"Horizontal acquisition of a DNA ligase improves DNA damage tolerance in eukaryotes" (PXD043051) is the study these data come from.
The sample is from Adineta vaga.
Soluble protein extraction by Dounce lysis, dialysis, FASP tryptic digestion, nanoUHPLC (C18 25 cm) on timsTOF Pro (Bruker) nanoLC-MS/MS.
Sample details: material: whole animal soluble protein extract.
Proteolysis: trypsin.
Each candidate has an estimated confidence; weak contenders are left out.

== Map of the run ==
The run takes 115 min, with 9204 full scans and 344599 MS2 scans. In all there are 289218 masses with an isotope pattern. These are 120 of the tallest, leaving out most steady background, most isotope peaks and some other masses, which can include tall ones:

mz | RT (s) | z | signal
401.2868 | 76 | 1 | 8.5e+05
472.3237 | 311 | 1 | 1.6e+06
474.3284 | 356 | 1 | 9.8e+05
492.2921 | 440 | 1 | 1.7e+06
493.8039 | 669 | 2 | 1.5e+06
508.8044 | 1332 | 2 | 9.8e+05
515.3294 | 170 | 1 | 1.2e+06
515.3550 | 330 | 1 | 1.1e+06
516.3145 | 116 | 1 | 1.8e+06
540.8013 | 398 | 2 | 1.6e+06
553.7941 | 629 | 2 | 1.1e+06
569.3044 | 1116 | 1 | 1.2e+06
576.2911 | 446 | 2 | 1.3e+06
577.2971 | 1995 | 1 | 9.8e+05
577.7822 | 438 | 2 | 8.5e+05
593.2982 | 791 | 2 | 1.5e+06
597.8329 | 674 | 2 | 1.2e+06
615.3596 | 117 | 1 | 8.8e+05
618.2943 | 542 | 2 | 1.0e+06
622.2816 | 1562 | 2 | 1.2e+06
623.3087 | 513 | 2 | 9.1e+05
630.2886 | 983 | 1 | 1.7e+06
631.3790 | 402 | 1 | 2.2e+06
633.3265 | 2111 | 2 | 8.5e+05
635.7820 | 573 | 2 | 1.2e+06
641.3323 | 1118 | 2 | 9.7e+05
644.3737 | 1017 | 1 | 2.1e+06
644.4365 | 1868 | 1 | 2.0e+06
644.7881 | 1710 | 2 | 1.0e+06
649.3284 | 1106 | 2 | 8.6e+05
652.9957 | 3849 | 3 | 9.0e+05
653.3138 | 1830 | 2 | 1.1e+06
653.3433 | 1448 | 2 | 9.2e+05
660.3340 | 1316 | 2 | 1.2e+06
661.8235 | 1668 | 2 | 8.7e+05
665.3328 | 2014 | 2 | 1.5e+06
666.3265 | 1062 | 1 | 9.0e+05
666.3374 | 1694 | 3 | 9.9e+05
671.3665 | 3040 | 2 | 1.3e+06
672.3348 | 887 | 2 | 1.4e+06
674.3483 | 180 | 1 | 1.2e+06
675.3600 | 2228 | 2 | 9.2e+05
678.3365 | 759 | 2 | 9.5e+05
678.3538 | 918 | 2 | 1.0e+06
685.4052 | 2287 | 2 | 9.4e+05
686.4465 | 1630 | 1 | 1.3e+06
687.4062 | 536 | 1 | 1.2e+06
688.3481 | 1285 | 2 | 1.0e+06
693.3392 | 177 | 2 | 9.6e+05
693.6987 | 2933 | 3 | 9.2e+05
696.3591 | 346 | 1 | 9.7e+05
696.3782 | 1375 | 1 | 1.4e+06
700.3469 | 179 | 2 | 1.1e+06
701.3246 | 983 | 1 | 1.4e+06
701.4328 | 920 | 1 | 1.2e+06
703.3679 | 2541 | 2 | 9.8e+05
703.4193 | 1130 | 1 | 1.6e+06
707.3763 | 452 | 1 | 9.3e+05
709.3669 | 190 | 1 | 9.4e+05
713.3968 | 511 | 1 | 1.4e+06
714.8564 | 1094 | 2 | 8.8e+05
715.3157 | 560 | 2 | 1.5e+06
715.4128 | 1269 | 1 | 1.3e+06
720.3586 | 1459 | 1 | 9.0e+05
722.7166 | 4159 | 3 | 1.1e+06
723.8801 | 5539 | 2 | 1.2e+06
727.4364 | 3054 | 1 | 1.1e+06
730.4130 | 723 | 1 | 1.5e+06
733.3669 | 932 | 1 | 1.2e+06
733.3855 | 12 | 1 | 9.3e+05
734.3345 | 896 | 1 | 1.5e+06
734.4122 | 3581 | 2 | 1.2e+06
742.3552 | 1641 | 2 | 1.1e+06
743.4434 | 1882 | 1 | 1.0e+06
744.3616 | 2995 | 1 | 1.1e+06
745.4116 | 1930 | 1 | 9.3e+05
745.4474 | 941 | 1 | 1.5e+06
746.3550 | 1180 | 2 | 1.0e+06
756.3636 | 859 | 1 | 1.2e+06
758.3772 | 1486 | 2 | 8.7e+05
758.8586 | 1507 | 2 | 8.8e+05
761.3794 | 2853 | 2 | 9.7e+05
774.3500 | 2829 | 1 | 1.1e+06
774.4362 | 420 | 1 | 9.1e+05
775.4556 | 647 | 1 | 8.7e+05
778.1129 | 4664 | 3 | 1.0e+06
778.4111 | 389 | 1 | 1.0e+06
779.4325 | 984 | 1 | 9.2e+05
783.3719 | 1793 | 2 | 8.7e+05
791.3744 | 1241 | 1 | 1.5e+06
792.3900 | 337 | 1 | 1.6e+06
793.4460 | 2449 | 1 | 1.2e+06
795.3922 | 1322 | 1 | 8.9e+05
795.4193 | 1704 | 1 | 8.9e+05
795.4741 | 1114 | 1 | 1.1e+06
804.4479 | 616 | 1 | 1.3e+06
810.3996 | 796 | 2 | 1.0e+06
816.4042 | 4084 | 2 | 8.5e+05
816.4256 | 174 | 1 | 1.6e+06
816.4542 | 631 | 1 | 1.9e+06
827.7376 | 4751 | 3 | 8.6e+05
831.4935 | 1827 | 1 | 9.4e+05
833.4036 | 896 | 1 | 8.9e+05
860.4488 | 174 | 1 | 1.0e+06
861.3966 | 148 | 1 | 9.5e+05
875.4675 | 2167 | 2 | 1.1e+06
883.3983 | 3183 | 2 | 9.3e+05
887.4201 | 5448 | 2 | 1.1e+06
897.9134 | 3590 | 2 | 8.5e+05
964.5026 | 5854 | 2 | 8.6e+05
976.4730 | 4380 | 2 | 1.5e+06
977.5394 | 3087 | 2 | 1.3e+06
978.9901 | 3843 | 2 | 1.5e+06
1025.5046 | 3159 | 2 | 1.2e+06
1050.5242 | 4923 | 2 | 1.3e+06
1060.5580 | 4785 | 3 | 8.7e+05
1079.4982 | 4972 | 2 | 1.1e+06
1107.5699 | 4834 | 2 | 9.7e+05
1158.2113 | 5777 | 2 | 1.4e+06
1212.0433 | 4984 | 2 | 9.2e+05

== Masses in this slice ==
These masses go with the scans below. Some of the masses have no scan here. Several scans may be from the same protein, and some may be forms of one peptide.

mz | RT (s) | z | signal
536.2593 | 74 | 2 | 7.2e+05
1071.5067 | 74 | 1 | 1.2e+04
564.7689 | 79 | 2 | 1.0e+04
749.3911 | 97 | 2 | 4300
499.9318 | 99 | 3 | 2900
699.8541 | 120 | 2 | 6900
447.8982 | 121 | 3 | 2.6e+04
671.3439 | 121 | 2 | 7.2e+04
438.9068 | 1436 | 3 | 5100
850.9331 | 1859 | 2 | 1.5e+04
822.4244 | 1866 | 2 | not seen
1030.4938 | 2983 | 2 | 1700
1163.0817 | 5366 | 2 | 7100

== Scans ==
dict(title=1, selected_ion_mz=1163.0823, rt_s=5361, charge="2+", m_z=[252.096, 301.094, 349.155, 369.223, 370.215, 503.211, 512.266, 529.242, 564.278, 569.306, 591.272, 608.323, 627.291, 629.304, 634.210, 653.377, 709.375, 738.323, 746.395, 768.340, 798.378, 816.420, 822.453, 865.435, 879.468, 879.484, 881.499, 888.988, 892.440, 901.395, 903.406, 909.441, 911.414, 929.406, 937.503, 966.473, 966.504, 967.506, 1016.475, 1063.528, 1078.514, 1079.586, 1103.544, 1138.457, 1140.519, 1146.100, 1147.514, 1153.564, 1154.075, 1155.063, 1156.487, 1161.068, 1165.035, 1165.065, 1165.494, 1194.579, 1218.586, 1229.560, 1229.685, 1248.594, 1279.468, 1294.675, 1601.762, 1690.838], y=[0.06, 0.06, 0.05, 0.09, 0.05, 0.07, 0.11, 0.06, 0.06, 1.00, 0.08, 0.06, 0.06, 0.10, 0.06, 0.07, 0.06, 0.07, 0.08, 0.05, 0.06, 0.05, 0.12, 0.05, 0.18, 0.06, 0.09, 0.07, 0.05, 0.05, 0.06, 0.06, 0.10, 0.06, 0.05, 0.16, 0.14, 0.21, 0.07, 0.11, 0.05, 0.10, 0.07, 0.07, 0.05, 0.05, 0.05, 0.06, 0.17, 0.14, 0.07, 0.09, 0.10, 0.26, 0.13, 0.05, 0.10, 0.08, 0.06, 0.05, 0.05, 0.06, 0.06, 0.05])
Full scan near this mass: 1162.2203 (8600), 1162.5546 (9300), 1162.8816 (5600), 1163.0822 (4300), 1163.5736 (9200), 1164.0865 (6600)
What each peak is: 569.306 y5; 627.291 b7; 738.323 b8-H2O; 822.453 y8; 879.468 y9; 901.395 b9-H2O; 966.504 y10; 1063.528 y20 2+; 1079.586 y11; 1147.514 b11; 1154.075 precursor-H2O 2+
Shortlist: {"AGAGPWSEYLDVLSGPGVPEAPR": "90%"}

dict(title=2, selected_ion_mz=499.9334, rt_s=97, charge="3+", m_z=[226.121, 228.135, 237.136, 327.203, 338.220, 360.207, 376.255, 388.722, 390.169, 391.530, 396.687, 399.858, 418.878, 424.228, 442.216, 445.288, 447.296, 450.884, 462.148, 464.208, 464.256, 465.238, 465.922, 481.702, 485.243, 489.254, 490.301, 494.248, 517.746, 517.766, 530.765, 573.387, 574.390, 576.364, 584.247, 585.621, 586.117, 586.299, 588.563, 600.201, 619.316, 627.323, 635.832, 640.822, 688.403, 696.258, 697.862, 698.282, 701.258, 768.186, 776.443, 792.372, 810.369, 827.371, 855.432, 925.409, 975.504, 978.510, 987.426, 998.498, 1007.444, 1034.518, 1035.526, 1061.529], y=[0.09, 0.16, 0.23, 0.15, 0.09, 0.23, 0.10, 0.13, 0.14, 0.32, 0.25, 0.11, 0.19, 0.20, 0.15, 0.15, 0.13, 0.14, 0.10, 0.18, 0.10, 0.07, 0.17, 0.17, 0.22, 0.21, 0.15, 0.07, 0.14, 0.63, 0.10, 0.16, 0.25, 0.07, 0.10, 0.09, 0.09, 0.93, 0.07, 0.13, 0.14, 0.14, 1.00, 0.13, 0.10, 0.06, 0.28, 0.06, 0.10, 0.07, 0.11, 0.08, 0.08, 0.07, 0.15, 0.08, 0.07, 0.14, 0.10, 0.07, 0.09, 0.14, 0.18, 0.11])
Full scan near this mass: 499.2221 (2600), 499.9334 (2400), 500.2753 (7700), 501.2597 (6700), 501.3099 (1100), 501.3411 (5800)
What each peak is: 228.135 b2; 237.136 int(VH); 327.203 b3; 396.687 b8-H2O 2+; 445.288 y4; 464.256 b4; 489.254 y9 2+; 494.248 precursor-NH3 3+; 517.766 y10 2+; 573.387 y5; 586.299 y11 2+; 627.323 y12-NH3 2+; 635.832 y12 2+; 688.403 y6; 792.372 b8-H2O; 810.369 b8; 925.409 b9; 1034.518 y10; 1035.526 y10 iso1
Shortlist: {"NIVHGSDSDKAAKR": "99%"}

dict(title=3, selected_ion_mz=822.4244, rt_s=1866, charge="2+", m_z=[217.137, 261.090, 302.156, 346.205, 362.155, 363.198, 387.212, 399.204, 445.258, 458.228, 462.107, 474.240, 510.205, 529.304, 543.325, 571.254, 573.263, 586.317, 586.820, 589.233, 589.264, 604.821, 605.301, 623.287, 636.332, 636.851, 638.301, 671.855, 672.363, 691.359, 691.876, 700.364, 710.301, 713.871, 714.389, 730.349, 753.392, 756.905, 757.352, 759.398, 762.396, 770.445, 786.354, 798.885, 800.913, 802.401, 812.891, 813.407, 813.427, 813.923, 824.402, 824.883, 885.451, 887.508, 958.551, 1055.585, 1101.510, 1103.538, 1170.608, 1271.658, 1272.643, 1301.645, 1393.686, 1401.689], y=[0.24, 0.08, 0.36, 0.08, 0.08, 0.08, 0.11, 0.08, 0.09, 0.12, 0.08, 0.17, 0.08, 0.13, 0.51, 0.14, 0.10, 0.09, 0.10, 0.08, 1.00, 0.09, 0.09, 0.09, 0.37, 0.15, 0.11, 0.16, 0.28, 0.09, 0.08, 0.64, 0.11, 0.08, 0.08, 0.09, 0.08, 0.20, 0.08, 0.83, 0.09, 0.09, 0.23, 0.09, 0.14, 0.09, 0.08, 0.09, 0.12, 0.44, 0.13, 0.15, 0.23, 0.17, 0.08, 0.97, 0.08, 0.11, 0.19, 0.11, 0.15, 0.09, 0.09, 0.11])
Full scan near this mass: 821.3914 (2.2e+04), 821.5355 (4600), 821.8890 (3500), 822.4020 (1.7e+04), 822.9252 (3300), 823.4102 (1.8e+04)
What each peak is: 217.137 a2; 302.156 b3; 474.240 b5; 543.325 y5; 571.254 b6-H2O; 589.264 b6; 636.332 y12 2+; 671.855 y13 2+; 672.363 y6; 691.359 y14-H2O 2+; 700.364 y14 2+; 756.905 y15 2+; 757.352 b8; 759.398 y7; 813.427 precursor-H2O 2+; 813.923 precursor-NH3 2+; 885.451 b9; 887.508 y8; 1055.585 y10; 1101.510 b11; 1170.608 y11; 1271.658 y12
Shortlist: {"MLGATDPAKSEPGTIR": "99%"}

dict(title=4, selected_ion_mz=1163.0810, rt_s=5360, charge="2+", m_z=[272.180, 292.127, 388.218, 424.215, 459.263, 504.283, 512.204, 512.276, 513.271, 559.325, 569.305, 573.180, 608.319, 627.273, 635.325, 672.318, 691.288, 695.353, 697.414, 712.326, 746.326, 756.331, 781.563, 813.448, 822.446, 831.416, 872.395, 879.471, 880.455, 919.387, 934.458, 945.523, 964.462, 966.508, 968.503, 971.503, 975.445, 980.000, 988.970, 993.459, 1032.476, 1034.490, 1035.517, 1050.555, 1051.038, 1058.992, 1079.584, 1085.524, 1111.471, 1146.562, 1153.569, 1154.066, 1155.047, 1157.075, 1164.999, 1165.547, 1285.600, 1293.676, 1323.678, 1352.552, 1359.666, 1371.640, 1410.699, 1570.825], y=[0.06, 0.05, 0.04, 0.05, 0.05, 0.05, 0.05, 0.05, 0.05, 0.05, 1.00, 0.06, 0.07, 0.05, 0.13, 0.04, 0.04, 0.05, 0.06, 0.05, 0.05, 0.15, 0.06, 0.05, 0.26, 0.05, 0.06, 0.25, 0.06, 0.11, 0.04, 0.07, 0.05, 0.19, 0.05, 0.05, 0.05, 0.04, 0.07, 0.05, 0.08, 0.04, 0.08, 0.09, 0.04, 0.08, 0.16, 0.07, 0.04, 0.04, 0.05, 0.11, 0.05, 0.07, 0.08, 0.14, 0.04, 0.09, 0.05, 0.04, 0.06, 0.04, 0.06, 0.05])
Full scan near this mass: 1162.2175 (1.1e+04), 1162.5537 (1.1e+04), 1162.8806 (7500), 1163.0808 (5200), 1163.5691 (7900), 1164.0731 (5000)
The same precursor as scan 1 and at about the same time. Recurring here: scan 1's y5, y8, y9, y10 and y11.
What each peak is: 569.305 y5; 756.331 b8; 822.446 y8; 879.471 y9; 919.387 b9; 966.508 y10; 1032.476 b10; 1079.584 y11; 1154.066 precursor-H2O 2+; 1293.676 y13; 1359.666 b13
Shortlist: {"AGAGPWSEYLDVLSGPGVPEAPR": "90%"}

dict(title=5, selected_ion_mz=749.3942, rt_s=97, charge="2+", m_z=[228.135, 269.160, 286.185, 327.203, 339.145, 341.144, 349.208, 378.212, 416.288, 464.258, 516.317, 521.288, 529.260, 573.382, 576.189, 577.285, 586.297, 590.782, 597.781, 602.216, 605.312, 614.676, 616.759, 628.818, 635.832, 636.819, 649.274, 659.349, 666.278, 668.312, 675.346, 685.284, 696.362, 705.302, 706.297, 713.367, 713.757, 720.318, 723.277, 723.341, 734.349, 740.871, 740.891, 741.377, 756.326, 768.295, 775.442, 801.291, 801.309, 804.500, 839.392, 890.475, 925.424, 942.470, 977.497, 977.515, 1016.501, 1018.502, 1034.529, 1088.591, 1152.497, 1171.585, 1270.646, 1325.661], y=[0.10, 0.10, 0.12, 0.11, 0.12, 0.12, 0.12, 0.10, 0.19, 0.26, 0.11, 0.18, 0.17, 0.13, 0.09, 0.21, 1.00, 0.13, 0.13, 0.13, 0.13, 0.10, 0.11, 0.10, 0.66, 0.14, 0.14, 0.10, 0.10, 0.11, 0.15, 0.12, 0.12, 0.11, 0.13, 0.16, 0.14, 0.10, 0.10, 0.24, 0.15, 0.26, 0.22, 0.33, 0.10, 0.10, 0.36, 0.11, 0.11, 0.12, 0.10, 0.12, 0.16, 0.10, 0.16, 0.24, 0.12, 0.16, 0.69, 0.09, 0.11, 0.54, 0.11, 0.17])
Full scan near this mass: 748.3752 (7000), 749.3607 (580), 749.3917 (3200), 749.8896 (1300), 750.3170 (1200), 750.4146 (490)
Same neutral mass as scan 2, at another charge and at about the same time. The peaks in common include that scan's b2, b3, b4, y5, y10, y11 2+ and y12 2+.
What each peak is: 228.135 b2; 286.185 y2-NH3; 327.203 b3; 464.258 b4; 521.288 b5; 573.382 y5; 577.285 y11-H2O 2+; 586.297 y11 2+; 635.832 y12 2+; 723.341 b7; 740.871 precursor-NH3 2+; 741.377 precursor-NH3 2+ iso1; 775.442 y7; 890.475 y8; 977.497 y9; 1016.501 y10-H2O; 1034.529 y10; 1171.585 y11; 1270.646 y12
Shortlist: {"NIVHGSDSDKAAKR": "99%"}

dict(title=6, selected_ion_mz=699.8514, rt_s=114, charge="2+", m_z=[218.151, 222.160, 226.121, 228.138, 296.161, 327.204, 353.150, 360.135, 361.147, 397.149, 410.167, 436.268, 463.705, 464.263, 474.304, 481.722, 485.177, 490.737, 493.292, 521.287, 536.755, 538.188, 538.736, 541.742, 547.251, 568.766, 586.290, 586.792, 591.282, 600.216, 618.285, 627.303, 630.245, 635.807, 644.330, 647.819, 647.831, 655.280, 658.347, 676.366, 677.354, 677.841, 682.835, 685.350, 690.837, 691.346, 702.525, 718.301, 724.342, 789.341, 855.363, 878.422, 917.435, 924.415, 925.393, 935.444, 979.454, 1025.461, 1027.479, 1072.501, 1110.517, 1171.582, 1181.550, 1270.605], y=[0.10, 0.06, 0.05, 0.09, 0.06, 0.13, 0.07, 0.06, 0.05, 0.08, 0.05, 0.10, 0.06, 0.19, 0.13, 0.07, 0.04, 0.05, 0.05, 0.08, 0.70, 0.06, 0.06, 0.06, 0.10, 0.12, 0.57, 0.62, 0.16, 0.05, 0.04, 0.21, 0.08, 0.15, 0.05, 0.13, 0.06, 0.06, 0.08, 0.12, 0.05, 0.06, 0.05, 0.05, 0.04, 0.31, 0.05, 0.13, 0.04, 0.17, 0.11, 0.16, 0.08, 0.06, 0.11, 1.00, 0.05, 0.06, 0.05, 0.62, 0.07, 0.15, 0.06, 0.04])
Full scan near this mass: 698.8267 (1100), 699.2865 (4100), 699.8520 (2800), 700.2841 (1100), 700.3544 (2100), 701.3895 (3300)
Compared with scan 5, the neutral mass is about 99.09 Da lighter. Shared peaks include scan 5's b2, b3, b4 and b5. Shifted by that mass: that scan's y5 to 474.304 (y4 here), y7 to 676.366 (y6 here), y9 to 878.422 (y8 here), y10 to 935.444 (y9 here), y11 to 1072.501 (y10 here).
What each peak is: 218.151 y2; 228.138 b2; 327.204 b3; 397.149 int(HGSD); 436.268 a4; 464.263 b4; 474.304 y4; 493.292 a5; 521.287 b5; 536.755 y10 2+; 547.251 b10-NH3 2+; 586.290 y11 2+; 586.792 y11 2+ iso1; 591.282 b11 2+; 618.285 b12-NH3 2+; 658.347 y6-H2O; 676.366 y6; 691.346 precursor-NH3 2+; 878.422 y8; 917.435 y9-H2O; 925.393 b9; 935.444 y9; 1072.501 y10; 1110.517 b10; 1171.582 y11; 1181.550 b11
Shortlist: {"NIVHGSDSDK[Carbamidomethyl]AAK": "90%"}

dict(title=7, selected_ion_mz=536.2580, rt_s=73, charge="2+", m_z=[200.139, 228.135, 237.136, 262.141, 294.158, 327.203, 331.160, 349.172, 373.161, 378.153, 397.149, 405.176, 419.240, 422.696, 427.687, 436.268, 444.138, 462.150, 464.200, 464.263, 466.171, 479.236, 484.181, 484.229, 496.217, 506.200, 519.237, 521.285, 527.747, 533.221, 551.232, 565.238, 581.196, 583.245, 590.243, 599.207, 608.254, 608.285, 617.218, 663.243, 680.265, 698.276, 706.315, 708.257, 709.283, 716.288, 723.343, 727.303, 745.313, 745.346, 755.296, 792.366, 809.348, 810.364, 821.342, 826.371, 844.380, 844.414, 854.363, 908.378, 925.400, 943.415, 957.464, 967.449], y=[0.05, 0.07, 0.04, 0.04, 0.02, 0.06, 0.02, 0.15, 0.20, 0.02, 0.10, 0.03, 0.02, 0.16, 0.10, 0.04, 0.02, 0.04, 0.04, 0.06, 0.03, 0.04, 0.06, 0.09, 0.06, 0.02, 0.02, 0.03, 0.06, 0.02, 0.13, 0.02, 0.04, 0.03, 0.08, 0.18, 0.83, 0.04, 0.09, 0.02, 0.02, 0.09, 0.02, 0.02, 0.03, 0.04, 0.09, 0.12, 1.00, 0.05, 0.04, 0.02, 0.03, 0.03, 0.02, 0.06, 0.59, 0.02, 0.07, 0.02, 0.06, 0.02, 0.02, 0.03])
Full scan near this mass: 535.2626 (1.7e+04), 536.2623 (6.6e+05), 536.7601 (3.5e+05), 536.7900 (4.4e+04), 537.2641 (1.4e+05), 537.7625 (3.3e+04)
Relative to scan 6, this peptide measures about 327.19 Da lighter. Shared peaks include scan 6's b2, b3, b4, b5 and b9. Shifted by that mass, divided by the ion's charge: that scan's y6 to 349.172 (y3 here), y8 to 551.232 (y5 here), y9 to 608.254 (y6 here), y10 to 745.313 (y7 here), y10 2+ to 373.161 (y7 2+ here).
What each peak is: 200.139 a2; 228.135 b2; 237.136 int(VH); 262.141 y2; 294.158 int(VHG); 327.203 b3; 331.160 y3-H2O; 349.172 y3; 373.161 y7 2+; 397.149 int(HGSD); 422.696 y8 2+; 436.268 a4; 464.200 y4; 464.263 b4; 479.236 y9 2+; 521.285 b5; 527.747 precursor-NH3 2+; 533.221 y5-H2O; 551.232 y5; 590.243 y6-H2O; 608.254 y6; 706.315 b7-NH3; 723.343 b7; 727.303 y7-H2O; 745.313 y7; 792.366 b8-H2O; 826.371 y8-H2O; 844.380 y8; 908.378 b9-NH3; 925.400 b9; 957.464 y9
Shortlist: {"NIVHGSDSDK": "99%"}

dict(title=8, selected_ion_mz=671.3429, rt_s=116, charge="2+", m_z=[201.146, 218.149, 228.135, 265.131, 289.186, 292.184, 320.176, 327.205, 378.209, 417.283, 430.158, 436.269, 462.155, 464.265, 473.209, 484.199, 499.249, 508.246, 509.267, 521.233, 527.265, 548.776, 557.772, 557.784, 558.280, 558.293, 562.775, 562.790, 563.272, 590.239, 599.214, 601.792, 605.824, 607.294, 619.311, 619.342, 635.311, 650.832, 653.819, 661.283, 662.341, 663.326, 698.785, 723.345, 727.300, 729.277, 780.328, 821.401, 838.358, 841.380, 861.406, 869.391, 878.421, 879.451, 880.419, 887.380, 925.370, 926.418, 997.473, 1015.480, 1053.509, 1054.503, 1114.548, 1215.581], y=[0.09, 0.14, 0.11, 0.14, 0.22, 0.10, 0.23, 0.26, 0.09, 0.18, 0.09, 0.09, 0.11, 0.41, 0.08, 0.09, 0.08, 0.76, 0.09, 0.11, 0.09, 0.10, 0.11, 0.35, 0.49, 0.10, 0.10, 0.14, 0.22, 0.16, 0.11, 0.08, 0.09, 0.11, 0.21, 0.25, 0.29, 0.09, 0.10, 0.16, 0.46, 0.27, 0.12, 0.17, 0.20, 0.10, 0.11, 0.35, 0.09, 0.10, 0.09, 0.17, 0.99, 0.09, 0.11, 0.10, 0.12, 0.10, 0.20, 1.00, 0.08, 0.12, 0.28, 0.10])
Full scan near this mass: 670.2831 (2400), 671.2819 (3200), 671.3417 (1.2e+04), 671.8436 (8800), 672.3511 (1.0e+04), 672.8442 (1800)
Compared with scan 6, this peptide measures about 57.02 Da lighter. The peaks in common include scan 6's b2, b3, b4 and y2. Shifted by that mass, divided by the ion's charge: scan 6's b10 to 1053.509, b11 2+ to 562.775, y4 to 417.283, y6 to 619.342, y8 to 821.401.
What each peak is: 218.149 y2; 228.135 b2; 289.186 y3; 327.205 b3; 417.283 y4; 436.269 a4; 464.265 b4; 508.246 y10 2+; 548.776 y11-H2O 2+; 557.784 y11 2+; 562.775 b11 2+; 619.342 y6; 662.341 precursor-H2O 2+; 723.345 b7; 821.401 y8; 861.406 y9-NH3; 878.421 y9; 997.473 y10-H2O; 1015.480 y10; 1053.509 b10; 1114.548 y11
Shortlist: {"NIVHGSDSDKAAK": "99%"}

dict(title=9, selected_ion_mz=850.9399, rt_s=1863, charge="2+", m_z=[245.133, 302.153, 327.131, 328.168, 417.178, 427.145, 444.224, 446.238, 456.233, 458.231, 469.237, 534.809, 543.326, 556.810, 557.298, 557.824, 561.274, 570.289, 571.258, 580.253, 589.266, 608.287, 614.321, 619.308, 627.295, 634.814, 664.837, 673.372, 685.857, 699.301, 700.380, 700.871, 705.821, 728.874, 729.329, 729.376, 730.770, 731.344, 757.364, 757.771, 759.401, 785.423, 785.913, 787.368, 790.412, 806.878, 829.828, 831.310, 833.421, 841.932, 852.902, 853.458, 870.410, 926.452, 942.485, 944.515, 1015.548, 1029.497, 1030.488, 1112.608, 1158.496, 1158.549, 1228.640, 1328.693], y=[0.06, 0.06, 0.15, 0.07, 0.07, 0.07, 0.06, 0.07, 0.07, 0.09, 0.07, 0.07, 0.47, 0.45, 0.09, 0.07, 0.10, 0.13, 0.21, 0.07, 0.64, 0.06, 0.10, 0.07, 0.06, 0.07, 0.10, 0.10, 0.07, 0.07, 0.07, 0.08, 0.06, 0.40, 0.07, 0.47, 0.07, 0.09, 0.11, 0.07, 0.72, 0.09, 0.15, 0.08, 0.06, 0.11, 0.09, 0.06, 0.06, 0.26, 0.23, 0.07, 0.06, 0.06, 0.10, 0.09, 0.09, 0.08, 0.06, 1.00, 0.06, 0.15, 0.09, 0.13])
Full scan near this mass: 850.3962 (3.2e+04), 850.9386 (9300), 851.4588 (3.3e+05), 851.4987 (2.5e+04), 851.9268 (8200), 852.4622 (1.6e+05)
Against scan 3, the neutral mass is about 57.03 Da heavier. The peaks in common include scan 3's b3, b6, b8, y5 and y7. Moved by the same mass, divided by the ion's charge: that scan's b9 to 942.485, b11 to 1158.549, y10 to 1112.608, y12 to 1328.693, y12 2+ to 664.837.
What each peak is: 245.133 b2; 302.153 b3; 456.233 b5-H2O; 543.326 y5; 556.810 y10 2+; 561.274 a6; 570.289 int(PAK[Carbamidomethyl]SE); 571.258 b6-H2O; 589.266 b6; 614.321 y11 2+; 619.308 b12-H2O 2+; 664.837 y12 2+; 728.874 y14 2+; 729.376 y14 2+ iso1; 757.364 b8; 759.401 y7; 785.423 y15 2+; 841.932 precursor-H2O 2+; 942.485 b9; 944.515 y8; 1015.548 y9; 1029.497 b10; 1112.608 y10; 1158.549 b11; 1328.693 y12
Shortlist: {"MLGATDPAK[Carbamidomethyl]SEPGTIR": "90%"}

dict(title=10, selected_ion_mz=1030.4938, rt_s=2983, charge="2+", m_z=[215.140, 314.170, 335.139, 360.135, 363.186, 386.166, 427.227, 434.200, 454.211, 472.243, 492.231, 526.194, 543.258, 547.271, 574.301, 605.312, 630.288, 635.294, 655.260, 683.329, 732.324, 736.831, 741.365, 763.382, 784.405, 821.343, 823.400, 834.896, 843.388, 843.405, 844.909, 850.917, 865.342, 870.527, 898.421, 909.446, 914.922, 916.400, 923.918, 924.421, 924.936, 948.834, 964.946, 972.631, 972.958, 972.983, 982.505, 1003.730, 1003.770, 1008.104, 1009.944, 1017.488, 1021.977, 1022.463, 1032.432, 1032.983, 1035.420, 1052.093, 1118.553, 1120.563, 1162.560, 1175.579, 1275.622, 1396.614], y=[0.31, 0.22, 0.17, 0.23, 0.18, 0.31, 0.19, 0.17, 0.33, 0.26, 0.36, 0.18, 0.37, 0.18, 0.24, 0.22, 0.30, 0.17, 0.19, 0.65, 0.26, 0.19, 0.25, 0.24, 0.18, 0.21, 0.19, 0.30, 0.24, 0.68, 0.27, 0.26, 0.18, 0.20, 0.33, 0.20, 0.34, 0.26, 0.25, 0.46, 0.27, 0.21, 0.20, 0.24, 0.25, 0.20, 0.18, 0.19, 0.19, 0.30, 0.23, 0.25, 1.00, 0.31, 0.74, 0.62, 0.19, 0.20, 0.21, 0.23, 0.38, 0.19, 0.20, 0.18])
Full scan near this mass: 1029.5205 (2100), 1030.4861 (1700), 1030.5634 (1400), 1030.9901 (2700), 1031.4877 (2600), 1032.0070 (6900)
What each peak is: 363.186 y3; 492.231 y4; 526.194 b6-H2O; 605.312 y5; 823.400 y13 2+; 972.958 y17 2+; 1021.977 precursor-NH3 2+; 1275.622 y10
Shortlist: {"DNGGAEIQQYHLELEESK": "90%"}

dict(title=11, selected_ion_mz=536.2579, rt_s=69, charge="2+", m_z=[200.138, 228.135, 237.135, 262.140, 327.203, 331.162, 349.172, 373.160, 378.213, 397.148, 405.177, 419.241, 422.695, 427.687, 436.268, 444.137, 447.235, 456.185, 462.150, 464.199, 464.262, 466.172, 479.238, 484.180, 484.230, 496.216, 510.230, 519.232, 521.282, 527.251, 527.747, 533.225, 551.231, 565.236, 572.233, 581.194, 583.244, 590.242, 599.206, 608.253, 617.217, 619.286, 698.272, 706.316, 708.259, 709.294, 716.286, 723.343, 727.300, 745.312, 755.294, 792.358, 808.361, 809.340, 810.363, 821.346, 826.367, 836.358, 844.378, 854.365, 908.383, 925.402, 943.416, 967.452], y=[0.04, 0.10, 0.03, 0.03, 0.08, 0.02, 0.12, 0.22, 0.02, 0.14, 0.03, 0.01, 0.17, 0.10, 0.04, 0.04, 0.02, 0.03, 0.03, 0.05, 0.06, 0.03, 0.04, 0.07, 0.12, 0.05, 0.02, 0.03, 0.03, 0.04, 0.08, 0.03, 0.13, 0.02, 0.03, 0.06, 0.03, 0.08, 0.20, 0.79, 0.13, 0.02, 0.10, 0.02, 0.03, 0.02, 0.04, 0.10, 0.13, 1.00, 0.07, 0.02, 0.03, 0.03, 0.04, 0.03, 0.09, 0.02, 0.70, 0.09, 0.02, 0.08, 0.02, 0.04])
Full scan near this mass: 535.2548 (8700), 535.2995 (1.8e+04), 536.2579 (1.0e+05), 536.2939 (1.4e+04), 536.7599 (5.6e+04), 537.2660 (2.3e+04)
Same precursor as scan 7 and at about the same time. Shared peaks include scan 7's y4, y5, y6, y7, y7 2+, y8, y8 2+ and y9 2+.
What each peak is: 200.138 a2; 228.135 b2; 237.135 int(VH); 262.140 y2; 327.203 b3; 331.162 y3-H2O; 349.172 y3; 373.160 y7 2+; 397.148 int(HGSD); 422.695 y8 2+; 436.268 a4; 447.235 b4-NH3; 464.199 y4; 464.262 b4; 479.238 y9 2+; 521.282 b5; 527.251 precursor-H2O 2+; 527.747 precursor-NH3 2+; 533.225 y5-H2O; 551.231 y5; 590.242 y6-H2O; 608.253 y6; 706.316 b7-NH3; 723.343 b7; 727.300 y7-H2O; 745.312 y7; 792.358 b8-H2O; 826.367 y8-H2O; 844.378 y8; 908.383 b9-NH3; 925.402 b9
Shortlist: {"NIVHGSDSDK": "99%"}

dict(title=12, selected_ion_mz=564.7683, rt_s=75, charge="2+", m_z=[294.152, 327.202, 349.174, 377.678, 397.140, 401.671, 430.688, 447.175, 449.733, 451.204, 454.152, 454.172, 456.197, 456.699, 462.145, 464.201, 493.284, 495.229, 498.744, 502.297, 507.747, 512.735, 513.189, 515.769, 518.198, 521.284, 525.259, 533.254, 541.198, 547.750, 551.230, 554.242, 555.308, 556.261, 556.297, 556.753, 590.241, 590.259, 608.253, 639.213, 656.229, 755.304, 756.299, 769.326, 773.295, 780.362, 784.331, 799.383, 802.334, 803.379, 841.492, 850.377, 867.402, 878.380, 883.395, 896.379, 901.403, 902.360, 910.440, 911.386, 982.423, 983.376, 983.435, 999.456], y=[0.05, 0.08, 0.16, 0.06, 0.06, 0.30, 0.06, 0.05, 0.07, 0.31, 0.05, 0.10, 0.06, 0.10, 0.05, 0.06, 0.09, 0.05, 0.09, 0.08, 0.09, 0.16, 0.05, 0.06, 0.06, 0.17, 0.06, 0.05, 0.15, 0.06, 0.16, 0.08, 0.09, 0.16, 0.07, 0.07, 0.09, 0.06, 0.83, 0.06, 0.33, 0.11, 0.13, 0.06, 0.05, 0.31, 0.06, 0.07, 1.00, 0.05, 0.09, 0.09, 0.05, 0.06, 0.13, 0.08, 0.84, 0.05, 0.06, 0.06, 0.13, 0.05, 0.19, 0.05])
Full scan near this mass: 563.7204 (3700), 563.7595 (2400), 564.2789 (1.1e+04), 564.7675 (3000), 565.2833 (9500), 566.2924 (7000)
Compared with scan 7, this peptide measures about 57.02 Da heavier. Recurring here: that scan's b3, y3, y4, y5 and y6. Shifted by that mass, divided by the ion's charge: scan 7's b4 to 521.284, b7 to 780.362, b9 to 982.423, y7 to 802.334, y7 2+ to 401.671.
What each peak is: 327.202 b3; 349.174 y3; 401.671 y7 2+; 447.175 y4-NH3; 451.204 y8 2+; 454.172 int(H[Carbamidomethyl]GSD); 464.201 y4; 498.744 y9-H2O 2+; 507.747 y9 2+; 521.284 b4; 551.230 y5; 556.261 precursor-NH3 2+; 590.241 y6-H2O; 608.253 y6; 780.362 b7; 802.334 y7; 850.377 b8-NH3; 867.402 b8; 883.395 y8-H2O; 901.403 y8; 982.423 b9
Shortlist: {"NIVH[Carbamidomethyl]GSDSDK": "90%"}

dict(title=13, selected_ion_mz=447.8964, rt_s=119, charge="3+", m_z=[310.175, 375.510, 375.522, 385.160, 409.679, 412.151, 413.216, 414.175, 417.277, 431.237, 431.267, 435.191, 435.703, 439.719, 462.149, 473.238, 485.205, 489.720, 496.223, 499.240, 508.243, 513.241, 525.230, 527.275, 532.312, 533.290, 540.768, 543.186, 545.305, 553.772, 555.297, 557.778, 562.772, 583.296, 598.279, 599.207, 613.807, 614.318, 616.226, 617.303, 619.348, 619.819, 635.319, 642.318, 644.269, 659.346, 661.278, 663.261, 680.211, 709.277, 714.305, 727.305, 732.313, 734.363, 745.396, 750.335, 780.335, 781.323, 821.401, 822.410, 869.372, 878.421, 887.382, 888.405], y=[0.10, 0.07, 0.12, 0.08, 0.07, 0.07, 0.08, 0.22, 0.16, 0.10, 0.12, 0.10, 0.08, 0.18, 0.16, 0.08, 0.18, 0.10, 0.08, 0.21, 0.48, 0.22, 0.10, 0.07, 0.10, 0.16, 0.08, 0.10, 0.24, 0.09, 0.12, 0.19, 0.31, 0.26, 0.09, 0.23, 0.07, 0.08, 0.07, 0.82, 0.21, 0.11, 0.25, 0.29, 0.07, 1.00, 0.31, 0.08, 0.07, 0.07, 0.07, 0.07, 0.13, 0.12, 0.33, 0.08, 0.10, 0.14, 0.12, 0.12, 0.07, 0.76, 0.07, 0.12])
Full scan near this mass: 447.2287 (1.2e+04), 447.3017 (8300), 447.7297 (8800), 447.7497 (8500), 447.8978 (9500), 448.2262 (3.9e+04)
The same neutral mass as scan 8, at another charge and at about the same time. Shared peaks include that scan's b11 2+, y4, y6, y8, y9, y10 2+ and y11 2+.
What each peak is: 310.175 y6 2+; 417.277 y4; 439.719 y9 2+; 499.240 y10-H2O 2+; 508.243 y10 2+; 532.312 y5; 553.772 b11-H2O 2+; 557.778 y11 2+; 562.772 b11 2+; 598.279 b12 2+; 614.318 y12 2+; 619.348 y6; 734.363 y7; 821.401 y8; 822.410 y8 iso1; 878.421 y9
Shortlist: {"NIVHGSDSDKAAK": "99%"}

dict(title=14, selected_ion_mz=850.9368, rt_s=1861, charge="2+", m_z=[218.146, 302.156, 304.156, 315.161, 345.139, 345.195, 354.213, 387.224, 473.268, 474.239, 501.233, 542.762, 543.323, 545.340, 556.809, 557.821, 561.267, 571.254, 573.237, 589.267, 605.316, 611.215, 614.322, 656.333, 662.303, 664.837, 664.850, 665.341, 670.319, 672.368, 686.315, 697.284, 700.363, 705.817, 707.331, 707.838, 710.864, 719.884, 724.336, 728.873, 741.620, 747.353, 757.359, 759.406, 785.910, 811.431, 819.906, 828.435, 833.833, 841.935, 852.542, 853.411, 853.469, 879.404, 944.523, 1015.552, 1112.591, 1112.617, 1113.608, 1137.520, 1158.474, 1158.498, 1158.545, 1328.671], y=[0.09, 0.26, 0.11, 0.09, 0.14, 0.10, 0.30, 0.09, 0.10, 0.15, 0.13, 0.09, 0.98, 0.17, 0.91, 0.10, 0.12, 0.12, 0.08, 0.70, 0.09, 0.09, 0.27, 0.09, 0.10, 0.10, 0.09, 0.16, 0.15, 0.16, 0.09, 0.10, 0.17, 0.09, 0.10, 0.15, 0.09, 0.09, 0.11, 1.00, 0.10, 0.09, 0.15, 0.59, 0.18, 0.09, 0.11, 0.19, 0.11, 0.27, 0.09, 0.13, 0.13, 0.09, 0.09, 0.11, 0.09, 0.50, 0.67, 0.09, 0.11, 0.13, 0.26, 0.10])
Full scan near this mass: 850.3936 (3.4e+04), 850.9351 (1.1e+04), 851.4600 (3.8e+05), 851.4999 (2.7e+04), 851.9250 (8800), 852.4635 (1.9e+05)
Same precursor as scan 9 and at about the same time. Shared peaks include that scan's y8, y9, y10, y10 2+, y11 2+, y12, y12 2+ and y14 2+.
What each peak is: 302.156 b3; 345.139 int(GATD); 354.213 int(PAK[Carbamidomethyl]); 474.239 b5; 543.323 y5; 556.809 y10 2+; 561.267 a6; 571.254 b6-H2O; 589.267 b6; 605.316 y11-H2O 2+; 614.322 y11 2+; 656.333 y12-NH3 2+; 664.850 y12 2+; 672.368 y6; 686.315 b7; 700.363 y13 2+; 707.331 b14 2+; 707.838 b14 2+ iso1; 728.873 y14 2+; 757.359 b8; 759.406 y7; 841.935 precursor-H2O 2+; 944.523 y8; 1015.552 y9; 1112.617 y10; 1158.545 b11; 1328.671 y12
Shortlist: {"MLGATDPAK[Carbamidomethyl]SEPGTIR": "90%"}

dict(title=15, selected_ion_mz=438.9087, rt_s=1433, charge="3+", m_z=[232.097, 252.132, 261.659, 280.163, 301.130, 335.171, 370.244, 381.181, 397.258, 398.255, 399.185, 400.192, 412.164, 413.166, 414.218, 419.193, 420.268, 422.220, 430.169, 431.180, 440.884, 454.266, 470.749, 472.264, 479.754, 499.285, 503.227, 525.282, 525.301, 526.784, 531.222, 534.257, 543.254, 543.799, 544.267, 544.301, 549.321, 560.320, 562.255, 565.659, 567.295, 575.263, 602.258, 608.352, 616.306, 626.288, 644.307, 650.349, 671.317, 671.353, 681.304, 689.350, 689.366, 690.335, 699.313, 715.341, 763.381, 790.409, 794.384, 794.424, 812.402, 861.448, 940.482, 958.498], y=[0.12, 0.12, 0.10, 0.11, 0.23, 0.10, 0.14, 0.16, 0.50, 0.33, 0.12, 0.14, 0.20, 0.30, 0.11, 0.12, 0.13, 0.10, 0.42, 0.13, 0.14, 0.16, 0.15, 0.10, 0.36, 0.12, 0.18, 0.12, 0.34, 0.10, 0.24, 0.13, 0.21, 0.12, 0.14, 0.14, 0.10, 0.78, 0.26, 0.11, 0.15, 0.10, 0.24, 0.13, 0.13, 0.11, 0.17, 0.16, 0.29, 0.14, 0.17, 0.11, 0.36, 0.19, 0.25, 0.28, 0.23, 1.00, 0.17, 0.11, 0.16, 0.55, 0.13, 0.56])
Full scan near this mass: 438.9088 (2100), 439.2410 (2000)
What each peak is: 397.258 y3; 399.185 int(PATE); 412.164 int(EYH-H2O); 422.220 y7-H2O 2+; 430.169 int(EYH); 454.266 b4; 470.749 y8-H2O 2+; 479.754 y8 2+; 525.301 b5; 531.222 int(TEYH); 543.254 int(EYHL); 543.799 y9 2+; 544.301 y9 2+ iso1; 560.320 y4; 671.353 y5-H2O; 689.366 y5; 699.313 int(PATEYH); 790.409 y6; 861.448 y7; 940.482 y8-H2O; 958.498 y8
Shortlist: {"DLKPATEYHLK": "99%"}

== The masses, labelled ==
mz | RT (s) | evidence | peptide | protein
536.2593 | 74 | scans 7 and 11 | NIVHGSDSDK | nucleoside-diphosphate kinase (A0A813MC95)
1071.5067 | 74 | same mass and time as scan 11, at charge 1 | NIVHGSDSDK | nucleoside-diphosphate kinase (A0A813MC95)
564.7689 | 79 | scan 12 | NIVH[Carbamidomethyl]GSDSDK | nucleoside-diphosphate kinase (A0A813MC95)
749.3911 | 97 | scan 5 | NIVHGSDSDKAAKR | nucleoside-diphosphate kinase (A0A813MC95)
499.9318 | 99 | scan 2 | NIVHGSDSDKAAKR | nucleoside-diphosphate kinase (A0A813MC95)
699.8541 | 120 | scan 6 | NIVHGSDSDK[Carbamidomethyl]AAK | nucleoside-diphosphate kinase (A0A813MC95)
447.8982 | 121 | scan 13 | NIVHGSDSDKAAK | nucleoside-diphosphate kinase (A0A813MC95)
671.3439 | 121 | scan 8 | NIVHGSDSDKAAK | nucleoside-diphosphate kinase (A0A813MC95)
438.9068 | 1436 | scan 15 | DLKPATEYHLK | Fibronectin type-III domain-containing protein (A0A813N1X8)
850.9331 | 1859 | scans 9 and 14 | MLGATDPAK[Carbamidomethyl]SEPGTIR | nucleoside-diphosphate kinase (A0A813MC95)
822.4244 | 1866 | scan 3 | MLGATDPAKSEPGTIR | nucleoside-diphosphate kinase (A0A813MC95)
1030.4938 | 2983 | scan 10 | DNGGAEIQQYHLELEESK | a variant or close relative of Fibronectin type-III domain-containing protein (A0A813N1X8)
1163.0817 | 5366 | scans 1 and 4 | AGAGPWSEYLDVLSGPGVPEAPR | Fibronectin type-III domain-containing protein (A0A813N1X8)

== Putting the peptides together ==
- Scans 1, 4, 10 and 15: 3 peptides of Fibronectin type-III domain-containing protein (EDS130_LOCUS1113, A0A813N1X8, Adineta ricciae) or of its close relatives.
- Scans 2, 3, 5, 6, 7, 8, 9, 11, 12, 13 and 14: 4 peptides of nucleoside-diphosphate kinase (EDS130_LOCUS83, A0A813MC95, Adineta ricciae). These scans cover residues 401-416 and 426-439 of its 463 residues.